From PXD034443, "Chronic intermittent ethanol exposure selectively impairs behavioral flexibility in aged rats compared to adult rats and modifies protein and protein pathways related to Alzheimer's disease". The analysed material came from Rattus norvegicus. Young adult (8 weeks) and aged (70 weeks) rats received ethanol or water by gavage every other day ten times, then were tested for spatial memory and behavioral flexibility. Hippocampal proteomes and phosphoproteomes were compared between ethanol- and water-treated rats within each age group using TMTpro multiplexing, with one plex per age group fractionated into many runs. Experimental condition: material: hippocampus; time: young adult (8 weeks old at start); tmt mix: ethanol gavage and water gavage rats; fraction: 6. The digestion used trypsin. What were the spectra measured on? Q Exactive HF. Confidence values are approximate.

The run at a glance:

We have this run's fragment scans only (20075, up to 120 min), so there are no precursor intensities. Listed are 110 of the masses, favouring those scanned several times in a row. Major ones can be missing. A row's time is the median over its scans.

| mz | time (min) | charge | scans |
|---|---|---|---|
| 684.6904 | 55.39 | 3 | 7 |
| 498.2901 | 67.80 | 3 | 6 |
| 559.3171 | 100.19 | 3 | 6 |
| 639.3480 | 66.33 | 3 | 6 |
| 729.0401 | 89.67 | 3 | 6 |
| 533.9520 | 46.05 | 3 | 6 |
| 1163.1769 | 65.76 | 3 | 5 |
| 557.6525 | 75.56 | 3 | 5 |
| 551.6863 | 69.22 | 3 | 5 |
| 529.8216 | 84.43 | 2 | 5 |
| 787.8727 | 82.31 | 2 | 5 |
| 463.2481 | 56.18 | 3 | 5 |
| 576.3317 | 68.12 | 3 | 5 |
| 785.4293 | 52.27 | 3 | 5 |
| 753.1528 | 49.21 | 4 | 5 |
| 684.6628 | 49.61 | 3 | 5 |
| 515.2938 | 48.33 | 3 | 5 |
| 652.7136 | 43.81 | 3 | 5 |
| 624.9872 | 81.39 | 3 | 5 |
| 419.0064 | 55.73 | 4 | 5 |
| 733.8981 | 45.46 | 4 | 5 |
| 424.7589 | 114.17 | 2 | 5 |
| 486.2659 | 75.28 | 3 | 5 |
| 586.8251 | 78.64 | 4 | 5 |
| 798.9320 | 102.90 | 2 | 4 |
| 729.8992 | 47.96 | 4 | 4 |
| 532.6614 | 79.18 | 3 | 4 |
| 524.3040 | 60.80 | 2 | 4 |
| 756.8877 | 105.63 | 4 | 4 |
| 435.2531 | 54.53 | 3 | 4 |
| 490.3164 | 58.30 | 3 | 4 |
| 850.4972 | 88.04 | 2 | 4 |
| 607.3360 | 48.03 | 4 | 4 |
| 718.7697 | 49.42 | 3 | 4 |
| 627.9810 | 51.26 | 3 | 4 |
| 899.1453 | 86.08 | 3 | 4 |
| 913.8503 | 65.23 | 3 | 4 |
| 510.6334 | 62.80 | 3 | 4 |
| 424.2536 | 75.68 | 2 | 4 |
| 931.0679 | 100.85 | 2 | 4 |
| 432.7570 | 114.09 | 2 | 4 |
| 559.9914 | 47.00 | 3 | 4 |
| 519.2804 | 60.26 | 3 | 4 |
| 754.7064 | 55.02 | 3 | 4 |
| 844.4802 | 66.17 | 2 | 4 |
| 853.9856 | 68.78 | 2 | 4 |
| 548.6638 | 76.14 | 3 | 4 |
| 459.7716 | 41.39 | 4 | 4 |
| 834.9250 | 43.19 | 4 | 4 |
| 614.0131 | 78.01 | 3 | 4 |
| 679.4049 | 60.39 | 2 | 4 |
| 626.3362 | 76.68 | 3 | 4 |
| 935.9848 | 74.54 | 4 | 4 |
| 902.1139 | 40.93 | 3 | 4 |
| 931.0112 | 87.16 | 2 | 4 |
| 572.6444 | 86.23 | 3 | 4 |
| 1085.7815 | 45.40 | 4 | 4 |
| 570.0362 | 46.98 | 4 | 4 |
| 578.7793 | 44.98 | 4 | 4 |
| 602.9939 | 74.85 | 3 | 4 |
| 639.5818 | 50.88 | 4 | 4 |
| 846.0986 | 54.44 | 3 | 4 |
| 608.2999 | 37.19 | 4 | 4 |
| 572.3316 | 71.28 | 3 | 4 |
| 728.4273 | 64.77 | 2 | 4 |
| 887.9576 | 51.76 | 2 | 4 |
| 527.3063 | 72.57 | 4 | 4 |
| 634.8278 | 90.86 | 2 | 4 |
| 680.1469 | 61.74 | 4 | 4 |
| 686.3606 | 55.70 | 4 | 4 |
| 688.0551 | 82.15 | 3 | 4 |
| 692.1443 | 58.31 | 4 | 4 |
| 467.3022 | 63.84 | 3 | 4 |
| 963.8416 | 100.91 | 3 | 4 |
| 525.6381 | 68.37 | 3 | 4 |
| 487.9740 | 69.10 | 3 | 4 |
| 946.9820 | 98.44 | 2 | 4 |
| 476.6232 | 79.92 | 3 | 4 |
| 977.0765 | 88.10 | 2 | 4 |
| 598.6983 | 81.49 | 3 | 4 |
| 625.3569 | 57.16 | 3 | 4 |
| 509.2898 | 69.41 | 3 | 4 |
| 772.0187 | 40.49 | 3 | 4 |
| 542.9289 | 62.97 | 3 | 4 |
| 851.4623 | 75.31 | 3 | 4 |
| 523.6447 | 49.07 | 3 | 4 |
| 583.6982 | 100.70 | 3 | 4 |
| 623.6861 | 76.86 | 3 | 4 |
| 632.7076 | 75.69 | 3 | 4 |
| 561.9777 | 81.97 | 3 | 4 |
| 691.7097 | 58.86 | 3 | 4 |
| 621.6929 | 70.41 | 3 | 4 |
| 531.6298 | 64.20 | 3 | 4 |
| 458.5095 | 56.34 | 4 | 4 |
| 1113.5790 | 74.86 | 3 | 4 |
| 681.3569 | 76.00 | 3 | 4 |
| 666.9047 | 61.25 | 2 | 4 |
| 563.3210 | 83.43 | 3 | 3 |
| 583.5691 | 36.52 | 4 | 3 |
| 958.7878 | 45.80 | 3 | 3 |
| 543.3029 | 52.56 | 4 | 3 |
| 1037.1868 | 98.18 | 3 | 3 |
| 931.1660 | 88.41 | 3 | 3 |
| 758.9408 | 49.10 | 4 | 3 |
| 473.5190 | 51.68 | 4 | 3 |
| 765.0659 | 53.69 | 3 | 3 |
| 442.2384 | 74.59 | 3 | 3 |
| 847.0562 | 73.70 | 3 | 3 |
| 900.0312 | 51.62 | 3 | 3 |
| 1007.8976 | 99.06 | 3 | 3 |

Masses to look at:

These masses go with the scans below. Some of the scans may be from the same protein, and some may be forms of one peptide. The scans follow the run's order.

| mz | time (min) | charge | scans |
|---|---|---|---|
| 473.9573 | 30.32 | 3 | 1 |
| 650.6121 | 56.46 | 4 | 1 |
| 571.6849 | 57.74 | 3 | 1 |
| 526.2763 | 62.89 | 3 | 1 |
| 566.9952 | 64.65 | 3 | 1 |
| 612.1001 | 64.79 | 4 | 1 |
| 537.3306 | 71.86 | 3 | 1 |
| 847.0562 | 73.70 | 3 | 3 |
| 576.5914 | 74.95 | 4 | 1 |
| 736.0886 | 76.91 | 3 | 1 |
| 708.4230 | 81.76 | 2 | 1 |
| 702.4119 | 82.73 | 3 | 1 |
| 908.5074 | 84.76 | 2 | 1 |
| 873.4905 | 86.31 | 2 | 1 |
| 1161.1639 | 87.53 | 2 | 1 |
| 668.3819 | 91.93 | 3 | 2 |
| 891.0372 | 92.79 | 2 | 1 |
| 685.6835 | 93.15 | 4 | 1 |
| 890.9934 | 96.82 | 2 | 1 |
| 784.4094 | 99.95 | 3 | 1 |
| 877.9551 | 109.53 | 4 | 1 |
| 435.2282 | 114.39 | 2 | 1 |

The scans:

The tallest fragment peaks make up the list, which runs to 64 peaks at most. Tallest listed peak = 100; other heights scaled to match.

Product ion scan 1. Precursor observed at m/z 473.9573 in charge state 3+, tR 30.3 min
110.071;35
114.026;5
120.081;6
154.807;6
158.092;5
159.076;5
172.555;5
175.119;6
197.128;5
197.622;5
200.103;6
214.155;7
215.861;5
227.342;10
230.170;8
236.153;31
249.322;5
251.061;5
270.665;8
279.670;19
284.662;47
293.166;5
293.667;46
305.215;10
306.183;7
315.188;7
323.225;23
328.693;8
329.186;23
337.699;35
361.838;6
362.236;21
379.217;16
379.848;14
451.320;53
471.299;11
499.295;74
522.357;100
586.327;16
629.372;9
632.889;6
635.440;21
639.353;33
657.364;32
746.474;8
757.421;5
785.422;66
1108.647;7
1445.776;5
Peak assignments: 451.320 = y1 +K(+304.21); 522.357 = y2 +A; 635.440 = y3 +I; 362.236 = b1 +(+304.21)-G; 499.295 = b2 +H; 586.327 = b3 +S; 293.667 = b3(2+); 657.364 = b4 +A; 329.186 = b4(2+); 785.422 = b5 +Q; 746.474 = y4-NH3; 284.662 = b3-H2O(2+); 639.353 = b4-H2O; 471.299 = a2; 629.372 = a4; 159.076 = SA internal; 200.103 = AQ internal; 110.071 = H immonium; 305.215 = intact tag
Proposed sequence: (+304.21)-GHSAQIAK(+304.21) (99%)

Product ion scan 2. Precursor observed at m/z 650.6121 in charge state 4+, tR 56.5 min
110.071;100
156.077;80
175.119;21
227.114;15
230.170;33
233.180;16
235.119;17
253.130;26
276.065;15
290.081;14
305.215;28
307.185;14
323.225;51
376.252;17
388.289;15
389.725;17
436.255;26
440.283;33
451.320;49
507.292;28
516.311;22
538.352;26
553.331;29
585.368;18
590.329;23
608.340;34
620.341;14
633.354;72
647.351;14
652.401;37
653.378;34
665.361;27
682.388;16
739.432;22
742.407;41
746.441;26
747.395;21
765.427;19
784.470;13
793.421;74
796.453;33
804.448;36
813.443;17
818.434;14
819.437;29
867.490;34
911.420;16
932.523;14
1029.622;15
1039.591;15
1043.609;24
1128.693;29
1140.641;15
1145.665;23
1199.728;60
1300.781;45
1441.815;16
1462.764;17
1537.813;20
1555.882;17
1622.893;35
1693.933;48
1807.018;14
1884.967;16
Peak assignments: 156.077 = y1 +H; 253.130 = y2 +P; 804.448 = y7; 1622.893 = y12; 1693.933 = y13 +A; 1807.018 = y14 +I; 436.255 = b1 +(+304.21)-M; 507.292 = b2 +A; 608.340 = b3 +T; 665.361 = b4 +G; 793.421 = b5 +Q; 235.119 = y2-H2O; 590.329 = b3-H2O; 647.351 = b4-H2O; 765.427 = a5; 110.071 = H immonium; 305.215 = intact tag
Proposed sequence: (+304.21)-MATGQIAGVDK(+304.21)DGRPLQPH (99%)

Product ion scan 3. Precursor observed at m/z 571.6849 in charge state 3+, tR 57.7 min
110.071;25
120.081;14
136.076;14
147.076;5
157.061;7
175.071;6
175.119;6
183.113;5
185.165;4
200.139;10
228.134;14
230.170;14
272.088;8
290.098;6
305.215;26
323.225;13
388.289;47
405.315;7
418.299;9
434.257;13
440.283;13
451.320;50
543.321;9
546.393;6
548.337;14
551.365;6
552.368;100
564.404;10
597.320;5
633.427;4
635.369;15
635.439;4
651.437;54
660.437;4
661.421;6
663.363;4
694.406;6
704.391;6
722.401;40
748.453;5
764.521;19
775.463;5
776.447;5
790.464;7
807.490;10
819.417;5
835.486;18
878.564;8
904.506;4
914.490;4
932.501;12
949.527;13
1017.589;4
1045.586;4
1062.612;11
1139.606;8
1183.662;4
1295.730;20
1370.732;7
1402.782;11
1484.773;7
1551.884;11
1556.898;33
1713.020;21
Peak assignments: 451.320 = y1 +K(+304.21); 552.368 = y2 +T; 651.437 = y3 +V; 764.521 = y4 +L; 878.564 = y5 +N; 175.071 = b2 +SS; 290.098 = b3 +D; 722.401 = b4 +K(+304.21); 835.486 = b5 +L; 949.527 = b6 +N; 1062.612 = b7 +L; 633.427 = y3-H2O; 157.061 = b2-H2O; 272.088 = b3-H2O; 704.391 = b4-H2O; 932.501 = b6-NH3; 1045.586 = b7-NH3; 147.076 = a2; 694.406 = a4; 807.490 = a5; 200.139 = LN-CO internal; 228.134 = LN internal; 546.393 = K(+304.21)L internal; 548.337 = DK(+304.21) internal; 635.369 = SDK(+304.21) internal; 660.437 = K(+304.21)LN internal; 661.421 = DK(+304.21)L internal; 748.453 = SDK(+304.21)L internal; 775.463 = DK(+304.21)LN internal; 305.215 = intact tag
Proposed sequence: SSDK(+304.21)LNLVTK(+304.21) (99%)

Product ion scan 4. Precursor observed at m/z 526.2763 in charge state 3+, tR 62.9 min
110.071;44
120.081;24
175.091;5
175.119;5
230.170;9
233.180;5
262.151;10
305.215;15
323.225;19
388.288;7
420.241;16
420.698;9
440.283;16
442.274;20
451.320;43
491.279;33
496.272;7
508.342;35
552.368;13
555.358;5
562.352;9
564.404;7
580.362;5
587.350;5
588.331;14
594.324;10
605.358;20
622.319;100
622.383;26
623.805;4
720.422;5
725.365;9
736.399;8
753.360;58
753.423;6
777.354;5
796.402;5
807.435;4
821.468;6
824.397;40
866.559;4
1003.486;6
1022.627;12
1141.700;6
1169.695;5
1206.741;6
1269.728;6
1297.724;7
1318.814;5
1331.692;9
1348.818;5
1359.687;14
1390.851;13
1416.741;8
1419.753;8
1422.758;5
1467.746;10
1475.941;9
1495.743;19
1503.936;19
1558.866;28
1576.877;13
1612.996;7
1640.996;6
Peak assignments: 451.320 = y1 +K(+304.21); 508.342 = y2 +G; 622.383 = y3 +N; 753.423 = y4 +M; 420.241 = b1 +(+304.21)-D; 491.279 = b2 +A; 622.319 = b3 +M; 753.360 = b4 +M; 824.397 = b5 +A; 605.358 = y3-NH3; 736.399 = y4-NH3; 807.435 = y5-NH3; 594.324 = a3; 725.365 = a4; 796.402 = a5; 305.215 = intact tag
Proposed sequence: (+304.21)-DAMMAMNGK(+304.21) (99%)

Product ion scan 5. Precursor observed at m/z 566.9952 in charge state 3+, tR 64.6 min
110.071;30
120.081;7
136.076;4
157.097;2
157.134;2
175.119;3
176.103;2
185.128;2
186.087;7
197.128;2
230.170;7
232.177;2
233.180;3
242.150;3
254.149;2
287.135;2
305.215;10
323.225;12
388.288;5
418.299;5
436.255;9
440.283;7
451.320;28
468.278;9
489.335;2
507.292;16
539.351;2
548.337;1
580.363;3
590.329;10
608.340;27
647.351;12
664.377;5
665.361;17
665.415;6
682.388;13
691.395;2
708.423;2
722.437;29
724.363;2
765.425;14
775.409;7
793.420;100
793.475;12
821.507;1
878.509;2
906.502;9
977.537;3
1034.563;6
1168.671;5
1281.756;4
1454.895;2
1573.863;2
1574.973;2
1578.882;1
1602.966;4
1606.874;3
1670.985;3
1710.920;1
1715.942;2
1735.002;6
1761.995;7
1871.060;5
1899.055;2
Against scan 2, the neutral mass is about 900.46 Da lighter. The peaks in common include scan 2's b1, b2, b3, b4 and b5. Shifted by that mass: scan 2's y12 to 722.437 (y4 here), y13 to 793.475 (y5 here).
Peak assignments: 451.320 = y1 +K(+304.21); 665.415 = y3 +VD; 722.437 = y4 +G; 793.475 = y5 +A; 436.255 = b1 +(+304.21)-M; 507.292 = b2 +A; 608.340 = b3 +T; 665.361 = b4 +G; 793.420 = b5 +Q; 906.502 = b6 +I; 977.537 = b7 +A; 1034.563 = b8 +G; 548.337 = y2-H2O; 590.329 = b3-H2O; 647.351 = b4-H2O; 775.409 = b5-H2O; 765.425 = a5; 878.509 = a6; 157.097 = GV internal; 157.134 = IA-CO internal; 185.128 = IA internal; 186.087 = GQ internal; 242.150 = QI internal; 287.135 = TGQ internal; 305.215 = intact tag
Proposed sequence: (+304.21)-MATGQIAGVDK(+304.21) (99%)

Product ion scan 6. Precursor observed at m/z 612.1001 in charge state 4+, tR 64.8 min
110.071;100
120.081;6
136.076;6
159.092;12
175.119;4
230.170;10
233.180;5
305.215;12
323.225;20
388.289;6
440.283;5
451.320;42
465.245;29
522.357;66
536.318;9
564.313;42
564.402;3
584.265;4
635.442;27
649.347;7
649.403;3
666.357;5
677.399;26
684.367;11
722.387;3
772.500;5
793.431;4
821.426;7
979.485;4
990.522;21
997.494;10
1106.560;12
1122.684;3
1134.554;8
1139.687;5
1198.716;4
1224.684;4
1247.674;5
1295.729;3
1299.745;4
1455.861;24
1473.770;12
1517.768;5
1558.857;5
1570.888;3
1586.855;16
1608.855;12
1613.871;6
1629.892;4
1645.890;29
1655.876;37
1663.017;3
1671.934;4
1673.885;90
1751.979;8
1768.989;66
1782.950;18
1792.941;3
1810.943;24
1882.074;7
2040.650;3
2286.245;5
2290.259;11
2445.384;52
Peak assignments: 451.320 = y1 +K(+304.21); 522.357 = y2 +A; 635.442 = y3 +L; 772.500 = y4 +H; 1198.716 = y8; 1455.861 = y10 +TR; 1570.888 = y11 +D; 1671.934 = y12 +T; 1768.989 = y13 +P; 1882.074 = y14 +I; 465.245 = b1 +(+304.21)-C(+57.02); 564.313 = b2 +V; 677.399 = b3 +I; 990.522 = b6 +PTD; 1247.674 = b8 +TR; 1473.770 = b10 +PE; 1586.855 = b11 +L; 1673.885 = b12 +S; 1810.943 = b13 +H; 1655.876 = b12-H2O; 1792.941 = b13-H2O; 536.318 = a2; 649.403 = a3; 1558.857 = a11; 1645.890 = a12; 1782.950 = a13; 2445.384 = parent; 110.071 = H immonium; 305.215 = intact tag
Proposed sequence: (+304.21)-C(+57.02)VIPTDTRPELSHLAK(+304.21) (99%)

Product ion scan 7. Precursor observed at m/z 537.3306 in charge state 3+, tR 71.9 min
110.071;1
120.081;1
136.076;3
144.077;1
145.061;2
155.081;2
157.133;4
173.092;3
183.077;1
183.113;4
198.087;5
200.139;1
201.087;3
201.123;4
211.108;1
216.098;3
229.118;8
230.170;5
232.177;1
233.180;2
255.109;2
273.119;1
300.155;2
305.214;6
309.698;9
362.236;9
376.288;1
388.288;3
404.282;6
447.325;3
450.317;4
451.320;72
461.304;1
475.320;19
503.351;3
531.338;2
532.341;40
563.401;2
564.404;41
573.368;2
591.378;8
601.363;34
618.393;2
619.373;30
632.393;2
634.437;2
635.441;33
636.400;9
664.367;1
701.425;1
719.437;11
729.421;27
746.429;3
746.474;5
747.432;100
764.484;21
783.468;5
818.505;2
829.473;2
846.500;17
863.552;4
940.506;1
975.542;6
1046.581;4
Peak assignments: 451.320 = y1 +K(+304.21); 564.404 = y2 +L; 635.441 = y3 +A; 764.484 = y4 +E; 863.552 = y5 +V; 362.236 = b1 +(+304.21)-G; 475.320 = b2 +L; 532.341 = b3 +G; 619.373 = b4 +S; 747.432 = b5 +Q; 846.500 = b6 +V; 975.542 = b7 +E; 1046.581 = b8 +A; 746.474 = y4-H2O; 601.363 = b4-H2O; 729.421 = b5-H2O; 829.473 = b6-NH3; 447.325 = a2; 591.378 = a4; 719.437 = a5; 818.505 = a6; 145.061 = GS internal; 173.092 = EA-CO internal; 183.077 = EA-H2O internal; 198.087 = SQ-H2O internal; 201.087 = EA internal; 201.123 = VE-CO internal; 211.108 = VE-H2O internal; 216.098 = SQ internal; 229.118 = VE internal; 255.109 = GSQ-H2O internal; 273.119 = GSQ internal; 300.155 = VEA internal; 305.214 = intact tag
Proposed sequence: (+304.21)-GLGSQVEALK(+304.21) (99%)

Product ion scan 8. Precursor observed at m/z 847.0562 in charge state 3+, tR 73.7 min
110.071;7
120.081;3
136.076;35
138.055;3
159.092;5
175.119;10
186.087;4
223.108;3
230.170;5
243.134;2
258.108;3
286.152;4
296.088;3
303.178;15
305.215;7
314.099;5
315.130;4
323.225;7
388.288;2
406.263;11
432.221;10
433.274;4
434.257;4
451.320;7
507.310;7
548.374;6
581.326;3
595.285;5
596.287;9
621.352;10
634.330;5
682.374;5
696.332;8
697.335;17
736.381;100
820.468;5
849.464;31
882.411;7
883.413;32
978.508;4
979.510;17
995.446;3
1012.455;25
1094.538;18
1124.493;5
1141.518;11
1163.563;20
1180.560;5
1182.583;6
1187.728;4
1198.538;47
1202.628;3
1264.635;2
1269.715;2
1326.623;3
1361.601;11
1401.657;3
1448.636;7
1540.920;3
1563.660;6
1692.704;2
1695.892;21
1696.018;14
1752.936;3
Peak assignments: 175.119 = y1 +R; 303.178 = y2 +Q; 432.221 = y3 +E; 595.285 = y4 +Y; 696.332 = y5 +T; 882.411 = y6 +W; 406.263 = b1 +(+304.21)-T; 507.310 = b2 +T; 621.352 = b3 +N; 736.381 = b4 +D; 849.464 = b5 +L; 978.508 = b6 +E; 1180.560 = b8 +DS; 286.152 = y2-NH3; 186.087 = GQ internal; 243.134 = LE internal; 258.108 = QE internal; 315.130 = GQE internal; 136.076 = Y immonium; 159.092 = W immonium; 305.215 = intact tag
Proposed sequence: (+304.21)-TTNDLEDSYGQEWTYEQR (99%)

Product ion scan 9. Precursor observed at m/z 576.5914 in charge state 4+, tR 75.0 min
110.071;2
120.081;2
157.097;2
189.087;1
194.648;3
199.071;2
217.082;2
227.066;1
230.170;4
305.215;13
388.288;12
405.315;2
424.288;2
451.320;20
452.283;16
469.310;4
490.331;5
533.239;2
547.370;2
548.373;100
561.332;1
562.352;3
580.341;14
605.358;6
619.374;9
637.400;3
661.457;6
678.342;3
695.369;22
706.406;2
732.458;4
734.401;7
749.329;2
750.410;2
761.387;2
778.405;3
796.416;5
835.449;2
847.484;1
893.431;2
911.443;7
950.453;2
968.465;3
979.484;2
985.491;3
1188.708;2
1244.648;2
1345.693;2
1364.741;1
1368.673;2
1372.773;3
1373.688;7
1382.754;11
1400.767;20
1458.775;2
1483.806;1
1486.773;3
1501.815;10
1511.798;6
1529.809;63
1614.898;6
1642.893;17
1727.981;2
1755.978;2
Peak assignments: 451.320 = y1 +K(+304.21); 548.373 = y2 +P; 661.457 = y3 +L; 452.283 = b1 +(+304.21)-F; 580.341 = b2 +Q; 695.369 = b3 +D; 796.416 = b4 +T; 911.443 = b5 +D; 968.465 = b6 +G; 1400.767 = b7 +K(+304.21); 1529.809 = b8 +E; 1642.893 = b9 +L; 1755.978 = b10 +L; 678.342 = b3-NH3; 778.405 = b4-H2O; 893.431 = b5-H2O; 950.453 = b6-H2O; 1382.754 = b7-H2O; 1511.798 = b8-H2O; 424.288 = a1; 1372.773 = a7; 1501.815 = a8; 1614.898 = a9; 1727.981 = a10; 189.087 = DT-CO internal; 199.071 = DT-H2O internal; 217.082 = DT internal; 490.331 = GK(+304.21) internal; 562.352 = K(+304.21)E internal; 605.358 = DGK(+304.21) internal; 619.374 = GK(+304.21)E internal; 706.406 = TDGK(+304.21) internal; 732.458 = GK(+304.21)EL internal; 734.401 = DGK(+304.21)E internal; 120.081 = F immonium; 305.215 = intact tag
Proposed sequence: (+304.21)-FQDTDGK(+304.21)ELLPK(+304.21) (99%)

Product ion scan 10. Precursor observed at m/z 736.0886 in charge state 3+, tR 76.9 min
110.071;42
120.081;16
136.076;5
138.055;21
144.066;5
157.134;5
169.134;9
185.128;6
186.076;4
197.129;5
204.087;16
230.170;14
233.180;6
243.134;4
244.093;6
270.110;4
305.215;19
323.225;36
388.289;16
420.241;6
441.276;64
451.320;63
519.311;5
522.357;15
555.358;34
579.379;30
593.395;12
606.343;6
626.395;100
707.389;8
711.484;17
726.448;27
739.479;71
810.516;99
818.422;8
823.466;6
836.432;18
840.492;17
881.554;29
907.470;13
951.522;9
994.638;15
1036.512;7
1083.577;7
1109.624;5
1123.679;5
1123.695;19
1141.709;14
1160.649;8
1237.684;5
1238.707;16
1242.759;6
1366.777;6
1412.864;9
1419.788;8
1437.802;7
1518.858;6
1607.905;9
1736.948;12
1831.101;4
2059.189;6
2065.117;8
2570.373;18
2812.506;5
Peak assignments: 451.320 = y1 +K(+304.21); 579.379 = y2 +Q; 726.448 = y3 +F; 840.492 = y4 +N; 1083.577 = y6 +DQ; 555.358 = b2 +(+304.21)-HL; 626.395 = b3 +A; 739.479 = b4 +I; 810.516 = b5 +A; 881.554 = b6 +A; 441.276 = b6(2+); 994.638 = b7 +L; 1123.679 = b8 +E; 1238.707 = b9 +D; 1366.777 = b10 +Q; 823.466 = y4-NH3; 951.522 = y5-NH3; 711.484 = a4; 157.134 = LA-CO internal; 185.128 = LA internal; 243.134 = LE internal; 244.093 = DQ internal; 110.071 = H immonium; 120.081 = F immonium; 305.215 = intact tag
Proposed sequence: (+304.21)-HLAIAALEDQNFQK(+304.21) (99%)

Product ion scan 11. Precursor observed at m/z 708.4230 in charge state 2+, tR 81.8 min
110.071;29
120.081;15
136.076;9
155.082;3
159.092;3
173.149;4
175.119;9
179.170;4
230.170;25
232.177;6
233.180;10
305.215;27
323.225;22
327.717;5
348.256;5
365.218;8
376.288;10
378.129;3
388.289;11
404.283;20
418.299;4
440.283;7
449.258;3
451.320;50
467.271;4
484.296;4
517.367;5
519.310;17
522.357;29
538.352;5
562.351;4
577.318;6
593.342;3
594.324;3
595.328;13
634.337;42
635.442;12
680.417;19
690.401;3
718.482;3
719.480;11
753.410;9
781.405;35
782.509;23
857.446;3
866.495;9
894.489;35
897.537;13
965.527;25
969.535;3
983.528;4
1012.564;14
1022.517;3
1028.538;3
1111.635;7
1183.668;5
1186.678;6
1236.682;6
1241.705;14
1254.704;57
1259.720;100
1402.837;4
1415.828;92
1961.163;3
Peak assignments: 451.320 = y1 +K(+304.21); 522.357 = y2 +A; 635.442 = y3 +L; 782.509 = y4 +F; 897.537 = y5 +D; 1012.564 = y6 +D; 404.283 = b1 +(+304.21)-V; 519.310 = b2 +D; 634.337 = b3 +D; 781.405 = b4 +F; 894.489 = b5 +L; 965.527 = b6 +A; 376.288 = a1; 753.410 = a4; 866.495 = a5; 378.129 = DDF internal; 120.081 = F immonium; 305.215 = intact tag
Proposed sequence: (+304.21)-VDDFLAK(+304.21) (99%)

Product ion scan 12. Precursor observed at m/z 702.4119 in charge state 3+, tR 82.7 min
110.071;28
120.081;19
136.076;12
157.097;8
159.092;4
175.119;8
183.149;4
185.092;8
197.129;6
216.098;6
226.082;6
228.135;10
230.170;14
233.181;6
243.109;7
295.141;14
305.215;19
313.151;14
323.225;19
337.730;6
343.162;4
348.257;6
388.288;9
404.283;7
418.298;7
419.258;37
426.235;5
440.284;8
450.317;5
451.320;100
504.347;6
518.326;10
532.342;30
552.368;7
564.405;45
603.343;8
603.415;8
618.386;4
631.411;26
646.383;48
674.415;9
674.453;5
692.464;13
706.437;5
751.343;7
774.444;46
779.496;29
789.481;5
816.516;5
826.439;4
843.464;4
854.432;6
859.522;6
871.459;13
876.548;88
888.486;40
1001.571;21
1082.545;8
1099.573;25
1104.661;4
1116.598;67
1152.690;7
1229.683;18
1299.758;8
Peak assignments: 451.320 = y1 +K(+304.21); 564.405 = y2 +I; 692.464 = y3 +Q; 779.496 = y4 +S; 876.548 = y5 +P; 1104.661 = y7 +DL; 419.258 = b1 +(+304.21)-N; 532.342 = b2 +L; 646.383 = b3 +N; 774.444 = b4 +Q; 888.486 = b5 +N; 1001.571 = b6 +L; 1116.598 = b7 +D; 1229.683 = b8 +L; 674.453 = y3-H2O; 859.522 = y5-NH3; 871.459 = b5-NH3; 1099.573 = b7-NH3; 504.347 = a2; 618.386 = a3; 157.097 = PS-CO internal; 185.092 = PS internal; 216.098 = SQ internal; 228.135 = LN internal; 243.109 = NQ internal; 295.141 = PSQ-H2O internal; 313.151 = PSQ internal; 343.162 = NLD internal; 426.235 = LPSQ internal; 305.215 = intact tag
Proposed sequence: (+304.21)-NLNQNLDLPSQIK(+304.21) (99%)

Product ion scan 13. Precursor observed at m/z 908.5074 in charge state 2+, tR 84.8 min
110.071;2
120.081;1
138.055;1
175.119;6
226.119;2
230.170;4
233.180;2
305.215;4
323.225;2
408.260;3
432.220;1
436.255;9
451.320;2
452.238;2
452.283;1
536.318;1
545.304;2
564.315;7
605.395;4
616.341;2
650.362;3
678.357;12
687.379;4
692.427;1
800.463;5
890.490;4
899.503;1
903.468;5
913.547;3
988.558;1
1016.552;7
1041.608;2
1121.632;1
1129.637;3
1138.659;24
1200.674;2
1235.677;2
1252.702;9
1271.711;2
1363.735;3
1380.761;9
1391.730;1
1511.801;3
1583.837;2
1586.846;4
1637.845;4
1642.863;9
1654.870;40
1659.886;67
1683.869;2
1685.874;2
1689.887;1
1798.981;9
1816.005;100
Peak assignments: 175.119 = y1 +R; 432.220 = y3 +QE; 545.304 = y4 +L; 616.341 = y5 +A; 687.379 = y6 +A; 800.463 = y7 +L; 913.547 = y8 +I; 1041.608 = y9 +Q; 1138.659 = y10 +P; 1252.702 = y11 +N; 1380.761 = y12 +Q; 436.255 = b1 +(+304.21)-M; 564.315 = b2 +Q; 678.357 = b3 +N; 903.468 = b5 +PQ; 1016.552 = b6 +I; 1129.637 = b7 +L; 1200.674 = b8 +A; 1271.711 = b9 +A; 1121.632 = y10-NH3; 1235.677 = y11-NH3; 1363.735 = y12-NH3; 408.260 = a1; 536.318 = a2; 650.362 = a3; 988.558 = a6; 899.503 = parent-H2O(2+); 1816.005 = parent; 305.215 = intact tag
Proposed sequence: (+304.21)-MQNPQILAALQER (99%)

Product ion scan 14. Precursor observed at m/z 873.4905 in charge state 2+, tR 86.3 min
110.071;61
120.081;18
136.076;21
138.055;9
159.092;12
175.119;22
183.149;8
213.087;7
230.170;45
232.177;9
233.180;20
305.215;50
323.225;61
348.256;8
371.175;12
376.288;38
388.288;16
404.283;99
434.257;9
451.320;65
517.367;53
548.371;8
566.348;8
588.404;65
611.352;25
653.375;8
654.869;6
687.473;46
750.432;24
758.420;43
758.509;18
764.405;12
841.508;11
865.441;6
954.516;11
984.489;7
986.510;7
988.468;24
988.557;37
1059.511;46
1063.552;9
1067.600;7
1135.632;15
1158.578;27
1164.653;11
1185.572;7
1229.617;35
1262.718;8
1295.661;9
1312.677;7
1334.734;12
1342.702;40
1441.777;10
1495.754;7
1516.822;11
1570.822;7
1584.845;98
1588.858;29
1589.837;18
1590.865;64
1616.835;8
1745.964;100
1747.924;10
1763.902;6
Peak assignments: 451.320 = y1 +K(+304.21); 611.352 = y2 +C(+57.02); 758.420 = y3 +F; 988.468 = y5 +DD; 1059.511 = y6 +A; 1158.578 = y7 +V; 1229.617 = y8 +A; 1342.702 = y9 +I; 404.283 = b1 +(+304.21)-V; 517.367 = b2 +I; 588.404 = b3 +A; 687.473 = b4 +V; 758.509 = b5 +A; 988.557 = b7 +DD; 1135.632 = b8 +F; 1295.661 = b9 +C(+57.02); 376.288 = a1; 120.081 = F immonium; 305.215 = intact tag
Proposed sequence: (+304.21)-VIAVADDFC(+57.02)K(+304.21) (99%)

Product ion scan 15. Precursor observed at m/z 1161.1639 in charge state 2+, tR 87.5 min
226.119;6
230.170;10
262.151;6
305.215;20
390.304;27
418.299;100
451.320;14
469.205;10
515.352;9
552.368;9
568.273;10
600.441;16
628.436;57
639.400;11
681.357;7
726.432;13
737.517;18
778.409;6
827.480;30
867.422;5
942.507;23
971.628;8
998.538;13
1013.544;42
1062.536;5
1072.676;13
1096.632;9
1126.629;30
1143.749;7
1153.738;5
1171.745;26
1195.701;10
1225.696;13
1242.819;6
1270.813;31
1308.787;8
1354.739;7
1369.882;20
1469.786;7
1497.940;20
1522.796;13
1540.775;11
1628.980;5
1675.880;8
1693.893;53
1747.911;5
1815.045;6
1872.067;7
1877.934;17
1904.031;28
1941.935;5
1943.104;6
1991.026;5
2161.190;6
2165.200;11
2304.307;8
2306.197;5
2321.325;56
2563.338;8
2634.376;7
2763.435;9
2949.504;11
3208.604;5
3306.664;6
Peak assignments: 451.320 = y1 +K(+304.21); 552.368 = y2 +T; 639.400 = y3 +S; 726.432 = y4 +S; 827.480 = y5 +T; 942.507 = y6 +D; 1013.544 = y7 +A; 1126.629 = y8 +I; 1225.696 = y9 +V; 1354.739 = y10 +E; 1693.893 = y13 +PQN; 1904.031 = y15 +PL; 418.299 = b1 +(+304.21)-L; 515.352 = b2 +P; 628.436 = b3 +L; 1096.632 = b7; 1195.701 = b8 +V; 1308.787 = b9 +I; 1675.880 = y13-H2O; 390.304 = a1; 600.441 = a3; 2321.325 = parent; 226.119 = PQ internal; 469.205 = PQNE internal; 568.273 = PQNEV internal; 681.357 = PQNEVI internal; 305.215 = intact tag
Proposed sequence: (+304.21)-LPLPQNEVIADTSSTK(+304.21) (99%)

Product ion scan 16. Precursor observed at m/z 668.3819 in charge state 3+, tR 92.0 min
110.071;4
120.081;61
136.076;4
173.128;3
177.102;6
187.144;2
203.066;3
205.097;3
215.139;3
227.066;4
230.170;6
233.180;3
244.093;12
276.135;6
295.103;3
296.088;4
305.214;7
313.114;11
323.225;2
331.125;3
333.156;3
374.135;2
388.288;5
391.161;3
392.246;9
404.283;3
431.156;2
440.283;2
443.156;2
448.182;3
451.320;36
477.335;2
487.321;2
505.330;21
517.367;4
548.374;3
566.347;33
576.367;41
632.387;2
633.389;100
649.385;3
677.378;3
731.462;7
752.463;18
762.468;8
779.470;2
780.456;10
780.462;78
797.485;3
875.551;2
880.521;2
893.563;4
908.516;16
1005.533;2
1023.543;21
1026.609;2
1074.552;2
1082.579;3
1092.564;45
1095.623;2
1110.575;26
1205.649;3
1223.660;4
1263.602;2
Peak assignments: 451.320 = y1 +K(+304.21); 566.347 = y2 +D; 893.563 = y5 +ILT; 1095.623 = y7 +DS; 392.246 = b1 +(+304.21)-S; 505.330 = b2 +L; 576.367 = b3 +A; 633.389 = b4 +G; 780.456 = b5 +F; 908.516 = b6 +Q; 1023.543 = b7 +D; 1110.575 = b8 +S; 1223.660 = b9 +I; 649.385 = y3-H2O; 762.468 = y4-H2O; 875.551 = y5-H2O; 487.321 = b2-H2O; 1005.533 = b7-H2O; 1092.564 = b8-H2O; 1205.649 = b9-H2O; 477.335 = a2; 548.374 = a3; 752.463 = a5; 880.521 = a6; 1082.579 = a8; 177.102 = GF-CO internal; 187.144 = LT-CO internal; 203.066 = DS internal; 205.097 = GF internal; 215.139 = LT internal; 244.093 = QD internal; 276.135 = FQ internal; 313.114 = QDS-H2O internal; 331.125 = QDS internal; 333.156 = GFQ internal; 391.161 = FQD internal; 448.182 = GFQD internal; 120.081 = F immonium; 305.214 = intact tag
Proposed sequence: (+304.21)-SLAGFQDSILTDK(+304.21) (99%)

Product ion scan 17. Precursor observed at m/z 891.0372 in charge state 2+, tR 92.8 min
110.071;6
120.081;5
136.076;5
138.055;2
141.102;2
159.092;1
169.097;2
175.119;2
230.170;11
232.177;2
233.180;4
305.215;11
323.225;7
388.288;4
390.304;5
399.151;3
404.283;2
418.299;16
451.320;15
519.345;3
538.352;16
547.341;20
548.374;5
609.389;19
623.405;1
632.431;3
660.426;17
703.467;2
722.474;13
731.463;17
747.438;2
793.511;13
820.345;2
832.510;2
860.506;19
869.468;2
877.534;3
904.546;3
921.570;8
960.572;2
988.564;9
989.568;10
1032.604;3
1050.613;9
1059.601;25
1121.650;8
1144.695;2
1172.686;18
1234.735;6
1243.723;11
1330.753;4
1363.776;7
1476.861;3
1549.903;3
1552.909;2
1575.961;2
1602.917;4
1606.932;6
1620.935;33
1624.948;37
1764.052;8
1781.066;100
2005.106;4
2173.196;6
Peak assignments: 451.320 = y1 +K(+304.21); 538.352 = y2 +S; 609.389 = y3 +A; 722.474 = y4 +L; 793.511 = y5 +A; 921.570 = y6 +Q; 1050.613 = y7 +E; 1121.650 = y8 +A; 1234.735 = y9 +L; 1363.776 = y10 +E; 418.299 = b1 +(+304.21)-L; 547.341 = b2 +E; 660.426 = b3 +L; 731.463 = b4 +A; 860.506 = b5 +E; 988.564 = b6 +Q; 1059.601 = b7 +A; 1172.686 = b8 +L; 1243.723 = b9 +A; 1330.753 = b10 +S; 904.546 = y6-NH3; 1032.604 = y7-H2O; 390.304 = a1; 519.345 = a2; 632.431 = a3; 703.467 = a4; 832.510 = a5; 960.572 = a6; 1144.695 = a8; 1781.066 = parent; 305.215 = intact tag; 989.568 = b6 M+1
Proposed sequence: (+304.21)-LELAEQALASK(+304.21) (99%)

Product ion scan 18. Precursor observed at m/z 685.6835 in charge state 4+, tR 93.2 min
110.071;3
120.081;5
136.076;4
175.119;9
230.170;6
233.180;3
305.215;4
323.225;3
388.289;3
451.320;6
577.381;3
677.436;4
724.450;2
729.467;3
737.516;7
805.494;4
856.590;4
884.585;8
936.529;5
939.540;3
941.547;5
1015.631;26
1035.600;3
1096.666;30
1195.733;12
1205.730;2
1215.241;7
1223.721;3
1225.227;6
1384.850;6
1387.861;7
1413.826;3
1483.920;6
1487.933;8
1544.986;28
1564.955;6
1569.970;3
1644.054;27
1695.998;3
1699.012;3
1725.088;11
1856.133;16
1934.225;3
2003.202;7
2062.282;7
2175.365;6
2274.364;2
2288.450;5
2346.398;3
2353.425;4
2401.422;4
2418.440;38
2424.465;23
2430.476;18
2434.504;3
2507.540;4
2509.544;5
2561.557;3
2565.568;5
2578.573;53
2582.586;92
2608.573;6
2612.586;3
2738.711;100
Peak assignments: 175.119 = y1 +R; 677.436 = y5; 805.494 = y6 +Q; 1015.631 = y8 +PL; 1544.986 = y10 +PK(+304.21); 1644.054 = y11 +V; 1856.133 = y13 +PD; 2003.202 = y14 +F; 737.516 = b1 +(+304.21)-K(+304.21); 884.585 = b2 +F; 1096.666 = b4 +PD; 1195.733 = b5 +V; 1725.088 = b7 +PK(+304.21); 2434.504 = b13-H2O; 856.590 = a2; 120.081 = F immonium; 136.076 = Y immonium; 305.215 = intact tag
Proposed sequence: (+304.21)-K(+304.21)FPDVPK(+304.21)PLQILYIR (99%)

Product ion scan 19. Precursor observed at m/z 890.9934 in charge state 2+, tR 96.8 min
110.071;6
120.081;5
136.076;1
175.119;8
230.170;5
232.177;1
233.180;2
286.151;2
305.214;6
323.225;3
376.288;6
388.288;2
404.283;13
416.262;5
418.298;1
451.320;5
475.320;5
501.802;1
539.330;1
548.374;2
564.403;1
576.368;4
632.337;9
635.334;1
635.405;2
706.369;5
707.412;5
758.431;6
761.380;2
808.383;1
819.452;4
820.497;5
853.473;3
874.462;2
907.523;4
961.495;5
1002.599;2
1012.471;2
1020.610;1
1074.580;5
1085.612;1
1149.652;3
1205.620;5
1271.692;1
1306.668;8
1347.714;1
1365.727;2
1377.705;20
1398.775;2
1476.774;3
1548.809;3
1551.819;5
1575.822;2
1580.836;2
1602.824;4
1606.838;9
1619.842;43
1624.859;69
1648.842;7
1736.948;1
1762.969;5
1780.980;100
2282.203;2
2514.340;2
Peak assignments: 175.119 = y1 +R; 416.262 = y3 +LQ; 632.337 = y5 +SE; 761.380 = y6 +E; 874.462 = y7 +L; 961.495 = y8 +S; 1074.580 = y9 +L; 1205.620 = y10 +M; 1306.668 = y11 +T; 1377.705 = y12 +A; 404.283 = b1 +(+304.21)-V; 475.320 = b2 +A; 576.368 = b3 +T; 707.412 = b4 +M; 820.497 = b5 +L; 907.523 = b6 +S; 1020.610 = b7 +L; 1149.652 = b8 +E; 1365.727 = b10 +SE; 286.151 = y2-NH3; 1002.599 = b7-H2O; 1347.714 = b10-H2O; 376.288 = a1; 548.374 = a3; 1780.980 = parent; 305.214 = intact tag
Proposed sequence: (+304.21)-VATMLSLESELQR (99%)

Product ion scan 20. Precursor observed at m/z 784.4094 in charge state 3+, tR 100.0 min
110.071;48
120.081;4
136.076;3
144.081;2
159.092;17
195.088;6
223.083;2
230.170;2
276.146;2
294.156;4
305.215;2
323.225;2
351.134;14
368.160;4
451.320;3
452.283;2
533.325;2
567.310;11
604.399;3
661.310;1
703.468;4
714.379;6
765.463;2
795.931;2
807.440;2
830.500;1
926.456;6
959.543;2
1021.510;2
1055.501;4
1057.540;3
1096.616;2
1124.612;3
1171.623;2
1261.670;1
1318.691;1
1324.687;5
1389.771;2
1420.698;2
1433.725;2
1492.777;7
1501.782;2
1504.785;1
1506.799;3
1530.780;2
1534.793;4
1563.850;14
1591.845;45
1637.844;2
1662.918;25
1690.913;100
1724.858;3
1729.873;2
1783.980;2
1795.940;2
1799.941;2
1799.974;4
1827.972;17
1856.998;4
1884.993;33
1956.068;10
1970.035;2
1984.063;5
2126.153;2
Peak assignments: 368.160 = y2 +WY; 661.310 = y5 +HGV; 1637.844 = y14; 452.283 = b1 +(+304.21)-F; 567.310 = b2 +D; 714.379 = b3 +F; 926.456 = b5 +PD; 1055.501 = b6 +E; 1324.687 = b8 +LR; 1492.777 = b10 +PA; 1591.845 = b11 +V; 1690.913 = b12 +V; 1827.972 = b13 +H; 1884.993 = b14 +G; 1984.063 = b15 +V; 1563.850 = a11; 1662.918 = a12; 1799.974 = a13; 1856.998 = a14; 1956.068 = a15; 195.088 = HG internal; 294.156 = VHG internal; 110.071 = H immonium; 120.081 = F immonium; 136.076 = Y immonium; 159.092 = W immonium; 305.215 = intact tag
Proposed sequence: (+304.21)-FDFPDELRPAVVHGVWY (99%)

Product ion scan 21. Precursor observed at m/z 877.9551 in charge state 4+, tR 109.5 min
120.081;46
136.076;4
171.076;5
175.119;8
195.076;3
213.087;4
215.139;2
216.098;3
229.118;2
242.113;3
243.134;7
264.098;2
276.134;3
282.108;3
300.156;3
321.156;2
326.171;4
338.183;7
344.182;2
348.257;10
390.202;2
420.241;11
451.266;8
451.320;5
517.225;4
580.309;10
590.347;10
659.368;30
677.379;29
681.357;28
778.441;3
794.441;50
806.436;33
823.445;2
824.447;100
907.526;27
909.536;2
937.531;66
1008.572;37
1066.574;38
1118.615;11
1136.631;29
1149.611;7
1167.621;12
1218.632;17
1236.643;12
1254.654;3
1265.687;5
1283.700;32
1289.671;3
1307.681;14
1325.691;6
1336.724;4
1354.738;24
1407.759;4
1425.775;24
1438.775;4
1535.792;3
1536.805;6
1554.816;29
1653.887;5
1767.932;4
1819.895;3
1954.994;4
Peak assignments: 175.119 = y1 +R; 338.183 = y2 +Y; 451.266 = y3 +I; 580.309 = y4 +E; 681.357 = y5 +T; 794.441 = y6 +L; 907.526 = y7 +I; 1008.572 = y8 +T; 1136.631 = y9 +Q; 1283.700 = y10 +F; 1354.738 = y11 +A; 1425.775 = y12 +A; 1554.816 = y13 +E; 1653.887 = y14 +V; 1767.932 = y15 +N; 420.241 = b1 +(+304.21)-N(+0.98); 590.347 = b3 +GL; 677.379 = b4 +S; 824.447 = b5 +F; 937.531 = b6 +I; 1066.574 = b7 +E; 1167.621 = b8 +T; 1254.654 = b9 +S; 1325.691 = b10 +A; 1438.775 = b11 +L; 1954.994 = b16; 321.156 = y2-NH3; 1118.615 = y9-H2O; 1265.687 = y10-H2O; 1336.724 = y11-H2O; 1407.759 = y12-H2O; 659.368 = b4-H2O; 806.436 = b5-H2O; 1149.611 = b8-H2O; 1236.643 = b9-H2O; 1307.681 = b10-H2O; 1535.792 = b12-H2O; 909.536 = a6; 215.139 = TI internal; 216.098 = TN internal; 229.118 = LD internal; 243.134 = IE internal; 276.134 = FQ internal; 300.156 = ALD internal; 326.171 = IET-H2O internal; 344.182 = IET internal; 390.202 = FIE internal; 120.081 = F immonium; 136.076 = Y immonium
Proposed sequence: (+304.21)-N(+0.98)GLSFIETSALDSTNVEAAFQTILTEIYR (99%)

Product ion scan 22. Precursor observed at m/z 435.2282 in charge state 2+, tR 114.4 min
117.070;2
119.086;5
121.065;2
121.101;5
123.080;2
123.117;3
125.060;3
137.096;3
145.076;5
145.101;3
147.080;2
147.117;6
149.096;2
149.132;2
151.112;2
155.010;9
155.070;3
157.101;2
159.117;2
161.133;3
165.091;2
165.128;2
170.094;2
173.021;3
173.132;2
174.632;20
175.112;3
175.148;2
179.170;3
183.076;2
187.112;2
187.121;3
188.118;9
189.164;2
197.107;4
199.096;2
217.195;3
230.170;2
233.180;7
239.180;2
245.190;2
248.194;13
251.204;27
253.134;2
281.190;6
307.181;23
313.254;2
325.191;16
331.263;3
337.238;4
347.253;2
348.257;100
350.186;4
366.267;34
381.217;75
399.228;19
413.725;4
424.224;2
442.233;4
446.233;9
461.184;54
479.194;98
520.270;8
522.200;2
Peak assignments: no ion series assigned
Proposed sequence: no reliable match

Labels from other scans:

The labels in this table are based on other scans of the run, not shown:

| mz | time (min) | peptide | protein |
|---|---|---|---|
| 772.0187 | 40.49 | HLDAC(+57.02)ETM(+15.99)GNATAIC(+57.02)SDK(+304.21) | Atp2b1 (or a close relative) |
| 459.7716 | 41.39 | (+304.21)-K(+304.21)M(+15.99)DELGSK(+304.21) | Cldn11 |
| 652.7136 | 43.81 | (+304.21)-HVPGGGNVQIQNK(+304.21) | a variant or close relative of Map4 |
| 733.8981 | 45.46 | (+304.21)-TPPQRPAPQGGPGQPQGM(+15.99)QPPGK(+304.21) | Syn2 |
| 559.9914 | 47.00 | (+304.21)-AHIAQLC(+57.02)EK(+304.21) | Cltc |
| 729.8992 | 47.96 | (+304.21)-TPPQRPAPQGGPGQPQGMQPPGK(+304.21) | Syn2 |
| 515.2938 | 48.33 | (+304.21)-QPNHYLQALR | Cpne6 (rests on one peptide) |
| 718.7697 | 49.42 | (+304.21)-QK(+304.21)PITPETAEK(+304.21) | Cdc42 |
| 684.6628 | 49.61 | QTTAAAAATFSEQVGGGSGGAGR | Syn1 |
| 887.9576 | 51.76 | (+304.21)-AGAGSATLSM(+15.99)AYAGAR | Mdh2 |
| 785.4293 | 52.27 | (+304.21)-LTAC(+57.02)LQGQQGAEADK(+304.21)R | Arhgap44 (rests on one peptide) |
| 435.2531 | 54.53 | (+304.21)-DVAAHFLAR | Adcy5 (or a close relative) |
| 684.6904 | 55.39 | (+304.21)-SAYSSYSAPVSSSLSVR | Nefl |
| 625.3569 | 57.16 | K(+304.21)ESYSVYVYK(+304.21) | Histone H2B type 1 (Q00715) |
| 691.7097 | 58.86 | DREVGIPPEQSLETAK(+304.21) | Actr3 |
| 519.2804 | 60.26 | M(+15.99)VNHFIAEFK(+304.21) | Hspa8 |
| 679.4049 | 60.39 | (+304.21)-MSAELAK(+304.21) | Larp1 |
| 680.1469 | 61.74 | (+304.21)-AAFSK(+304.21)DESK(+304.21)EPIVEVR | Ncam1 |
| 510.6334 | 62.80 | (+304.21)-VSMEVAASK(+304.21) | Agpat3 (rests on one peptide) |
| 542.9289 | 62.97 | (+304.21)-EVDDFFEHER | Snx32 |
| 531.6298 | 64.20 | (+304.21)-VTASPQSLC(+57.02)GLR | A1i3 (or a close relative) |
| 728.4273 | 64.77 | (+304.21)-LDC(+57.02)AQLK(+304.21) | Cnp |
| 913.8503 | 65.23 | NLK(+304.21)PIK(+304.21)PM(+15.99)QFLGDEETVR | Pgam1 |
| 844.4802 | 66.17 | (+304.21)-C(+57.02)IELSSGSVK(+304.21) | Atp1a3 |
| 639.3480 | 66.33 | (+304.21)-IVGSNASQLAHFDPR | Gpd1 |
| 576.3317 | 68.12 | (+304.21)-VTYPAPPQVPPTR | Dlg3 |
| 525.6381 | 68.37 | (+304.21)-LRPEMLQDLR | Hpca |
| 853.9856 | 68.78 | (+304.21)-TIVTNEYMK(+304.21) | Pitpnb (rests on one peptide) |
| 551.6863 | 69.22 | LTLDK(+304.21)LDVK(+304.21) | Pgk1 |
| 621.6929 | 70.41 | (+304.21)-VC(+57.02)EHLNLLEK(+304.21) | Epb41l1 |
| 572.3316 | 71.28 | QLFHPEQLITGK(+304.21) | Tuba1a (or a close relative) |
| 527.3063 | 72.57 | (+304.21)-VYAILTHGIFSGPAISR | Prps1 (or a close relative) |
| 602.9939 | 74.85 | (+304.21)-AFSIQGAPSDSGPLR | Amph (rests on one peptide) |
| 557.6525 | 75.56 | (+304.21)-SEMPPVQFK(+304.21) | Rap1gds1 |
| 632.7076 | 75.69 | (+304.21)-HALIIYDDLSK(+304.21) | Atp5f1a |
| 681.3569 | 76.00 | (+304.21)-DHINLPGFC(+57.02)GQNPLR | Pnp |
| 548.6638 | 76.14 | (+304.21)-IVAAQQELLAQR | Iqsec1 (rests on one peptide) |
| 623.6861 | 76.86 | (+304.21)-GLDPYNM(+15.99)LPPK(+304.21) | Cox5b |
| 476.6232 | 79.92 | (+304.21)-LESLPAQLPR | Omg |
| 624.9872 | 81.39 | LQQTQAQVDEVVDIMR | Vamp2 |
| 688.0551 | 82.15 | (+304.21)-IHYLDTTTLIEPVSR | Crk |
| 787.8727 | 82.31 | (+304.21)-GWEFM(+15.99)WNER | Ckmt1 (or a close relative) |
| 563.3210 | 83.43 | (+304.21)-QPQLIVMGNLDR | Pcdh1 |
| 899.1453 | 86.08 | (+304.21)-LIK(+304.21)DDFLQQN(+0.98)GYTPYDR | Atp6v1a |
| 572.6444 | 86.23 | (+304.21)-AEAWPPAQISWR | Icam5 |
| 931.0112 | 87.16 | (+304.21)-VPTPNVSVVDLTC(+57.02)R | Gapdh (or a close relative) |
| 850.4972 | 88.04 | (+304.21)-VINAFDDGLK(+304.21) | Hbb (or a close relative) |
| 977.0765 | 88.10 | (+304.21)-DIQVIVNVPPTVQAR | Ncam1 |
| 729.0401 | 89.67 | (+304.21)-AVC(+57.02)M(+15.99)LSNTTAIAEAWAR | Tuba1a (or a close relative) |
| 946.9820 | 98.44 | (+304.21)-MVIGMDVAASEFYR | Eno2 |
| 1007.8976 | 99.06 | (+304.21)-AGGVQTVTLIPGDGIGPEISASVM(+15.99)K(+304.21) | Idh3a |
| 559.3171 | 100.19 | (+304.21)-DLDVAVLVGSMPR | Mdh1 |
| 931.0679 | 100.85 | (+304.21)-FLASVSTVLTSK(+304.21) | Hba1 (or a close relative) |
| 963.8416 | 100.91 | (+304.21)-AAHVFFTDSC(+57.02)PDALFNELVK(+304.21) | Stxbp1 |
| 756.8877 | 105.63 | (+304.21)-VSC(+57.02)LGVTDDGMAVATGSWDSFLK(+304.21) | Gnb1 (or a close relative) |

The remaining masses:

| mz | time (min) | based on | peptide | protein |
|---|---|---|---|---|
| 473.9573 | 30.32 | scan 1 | (+304.21)-GHSAQIAK(+304.21) | Kif5a (or a close relative) |
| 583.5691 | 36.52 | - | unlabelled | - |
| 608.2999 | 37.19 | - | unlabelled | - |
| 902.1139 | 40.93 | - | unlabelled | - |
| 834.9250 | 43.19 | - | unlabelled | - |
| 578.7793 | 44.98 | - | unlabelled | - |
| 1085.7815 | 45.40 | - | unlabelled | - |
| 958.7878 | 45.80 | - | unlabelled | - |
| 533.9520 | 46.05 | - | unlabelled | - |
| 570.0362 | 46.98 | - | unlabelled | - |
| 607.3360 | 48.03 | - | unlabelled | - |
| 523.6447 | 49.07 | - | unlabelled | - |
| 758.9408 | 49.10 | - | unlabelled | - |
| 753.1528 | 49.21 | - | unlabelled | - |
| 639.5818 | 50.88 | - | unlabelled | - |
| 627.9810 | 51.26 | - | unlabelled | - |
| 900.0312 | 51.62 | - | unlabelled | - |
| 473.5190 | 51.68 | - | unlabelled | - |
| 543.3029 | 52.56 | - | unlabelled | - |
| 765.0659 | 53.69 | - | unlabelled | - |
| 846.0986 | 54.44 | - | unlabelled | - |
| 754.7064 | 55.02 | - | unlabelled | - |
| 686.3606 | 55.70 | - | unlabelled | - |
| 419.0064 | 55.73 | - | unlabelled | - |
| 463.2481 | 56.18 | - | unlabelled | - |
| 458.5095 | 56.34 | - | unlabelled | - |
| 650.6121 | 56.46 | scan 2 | (+304.21)-MATGQIAGVDK(+304.21)DGRPLQPH | Eml4 |
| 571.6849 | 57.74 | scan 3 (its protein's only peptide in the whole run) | SSDK(+304.21)LNLVTK(+304.21) | Wdr20 (rests on one peptide) |
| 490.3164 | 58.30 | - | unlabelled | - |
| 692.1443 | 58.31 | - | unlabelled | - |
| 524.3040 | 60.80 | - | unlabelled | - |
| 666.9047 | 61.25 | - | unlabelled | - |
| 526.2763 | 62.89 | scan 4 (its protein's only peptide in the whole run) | (+304.21)-DAMMAMNGK(+304.21) | Cirbp (rests on one peptide) |
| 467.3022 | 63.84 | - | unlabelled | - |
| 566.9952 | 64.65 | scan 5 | (+304.21)-MATGQIAGVDK(+304.21) | Eml4 |
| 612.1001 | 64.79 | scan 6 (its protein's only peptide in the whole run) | (+304.21)-C(+57.02)VIPTDTRPELSHLAK(+304.21) | Vwa5al1 (rests on one peptide) |
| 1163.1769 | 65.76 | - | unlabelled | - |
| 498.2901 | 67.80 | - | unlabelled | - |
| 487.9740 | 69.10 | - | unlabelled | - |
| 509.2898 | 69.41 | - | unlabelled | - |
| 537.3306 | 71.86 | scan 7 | (+304.21)-GLGSQVEALK(+304.21) | Dip2b |
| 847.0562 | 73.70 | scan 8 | (+304.21)-TTNDLEDSYGQEWTYEQR | Atp1a2 |
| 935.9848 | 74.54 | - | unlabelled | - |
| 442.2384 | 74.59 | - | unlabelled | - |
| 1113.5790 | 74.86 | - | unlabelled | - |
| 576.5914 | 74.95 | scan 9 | (+304.21)-FQDTDGK(+304.21)ELLPK(+304.21) | Pgd |
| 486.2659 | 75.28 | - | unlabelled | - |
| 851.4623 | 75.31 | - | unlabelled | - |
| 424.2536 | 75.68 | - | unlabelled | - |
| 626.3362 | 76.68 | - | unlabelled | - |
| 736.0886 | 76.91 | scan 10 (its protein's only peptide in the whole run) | (+304.21)-HLAIAALEDQNFQK(+304.21) | Lingo3 (rests on one peptide) |
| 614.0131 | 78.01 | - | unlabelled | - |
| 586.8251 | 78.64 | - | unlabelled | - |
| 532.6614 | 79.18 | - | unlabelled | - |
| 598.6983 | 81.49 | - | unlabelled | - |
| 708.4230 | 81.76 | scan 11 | (+304.21)-VDDFLAK(+304.21) | Pgd |
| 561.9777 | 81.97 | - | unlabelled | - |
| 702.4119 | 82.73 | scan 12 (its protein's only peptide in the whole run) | (+304.21)-NLNQNLDLPSQIK(+304.21) | Zfp37 (rests on one peptide) |
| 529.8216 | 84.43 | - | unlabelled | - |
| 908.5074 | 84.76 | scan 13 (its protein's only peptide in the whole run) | (+304.21)-MQNPQILAALQER | Nap1l1 (rests on one peptide) |
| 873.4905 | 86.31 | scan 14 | (+304.21)-VIAVADDFC(+57.02)K(+304.21) | Eml4 |
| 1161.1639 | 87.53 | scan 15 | (+304.21)-LPLPQNEVIADTSSTK(+304.21) | Eml4 |
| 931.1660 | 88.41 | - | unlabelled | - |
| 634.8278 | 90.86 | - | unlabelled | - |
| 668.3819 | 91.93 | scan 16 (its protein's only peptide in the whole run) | (+304.21)-SLAGFQDSILTDK(+304.21) | Cog7 (rests on one peptide) |
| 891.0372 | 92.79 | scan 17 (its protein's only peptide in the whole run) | (+304.21)-LELAEQALASK(+304.21) | Optn (rests on one peptide) |
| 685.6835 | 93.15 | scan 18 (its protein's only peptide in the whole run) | (+304.21)-K(+304.21)FPDVPK(+304.21)PLQILYIR | FAD synthase (A6J6F7) (rests on one peptide) |
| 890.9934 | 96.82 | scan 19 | (+304.21)-VATMLSLESELQR | Kif5a |
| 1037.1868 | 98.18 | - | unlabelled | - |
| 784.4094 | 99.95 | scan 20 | (+304.21)-FDFPDELRPAVVHGVWY | Mag |
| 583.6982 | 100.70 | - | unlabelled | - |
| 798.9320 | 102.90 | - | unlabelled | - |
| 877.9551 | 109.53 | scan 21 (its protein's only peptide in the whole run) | (+304.21)-N(+0.98)GLSFIETSALDSTNVEAAFQTILTEIYR | Rab11a (rests on one peptide) |
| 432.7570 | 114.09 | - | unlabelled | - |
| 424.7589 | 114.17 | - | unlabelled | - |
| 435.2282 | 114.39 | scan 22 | unlabelled | - |

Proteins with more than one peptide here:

- Scans 1 and 19: 2 peptides of Kinesin family member 5A (Kif5a, A0A0G2K0Q2). These scans cover residues 523-535 and 913-920 of its 1027 residues. 1 of the peptides could also come from a close relative.
- Scans 2, 5, 14 and 15: 4 peptides of Echinoderm microtubule-associated protein-like 4 (Eml4, A0A0G2K2Z0). These scans cover residues 335-353, 814-823 and 879-894 of its 979 residues.
- Scans 9 and 11: 2 peptides of 6-phosphogluconate dehydrogenase, decarboxylating (Pgd, P85968). These scans cover residues 39-45 and 242-253 of its 483 residues.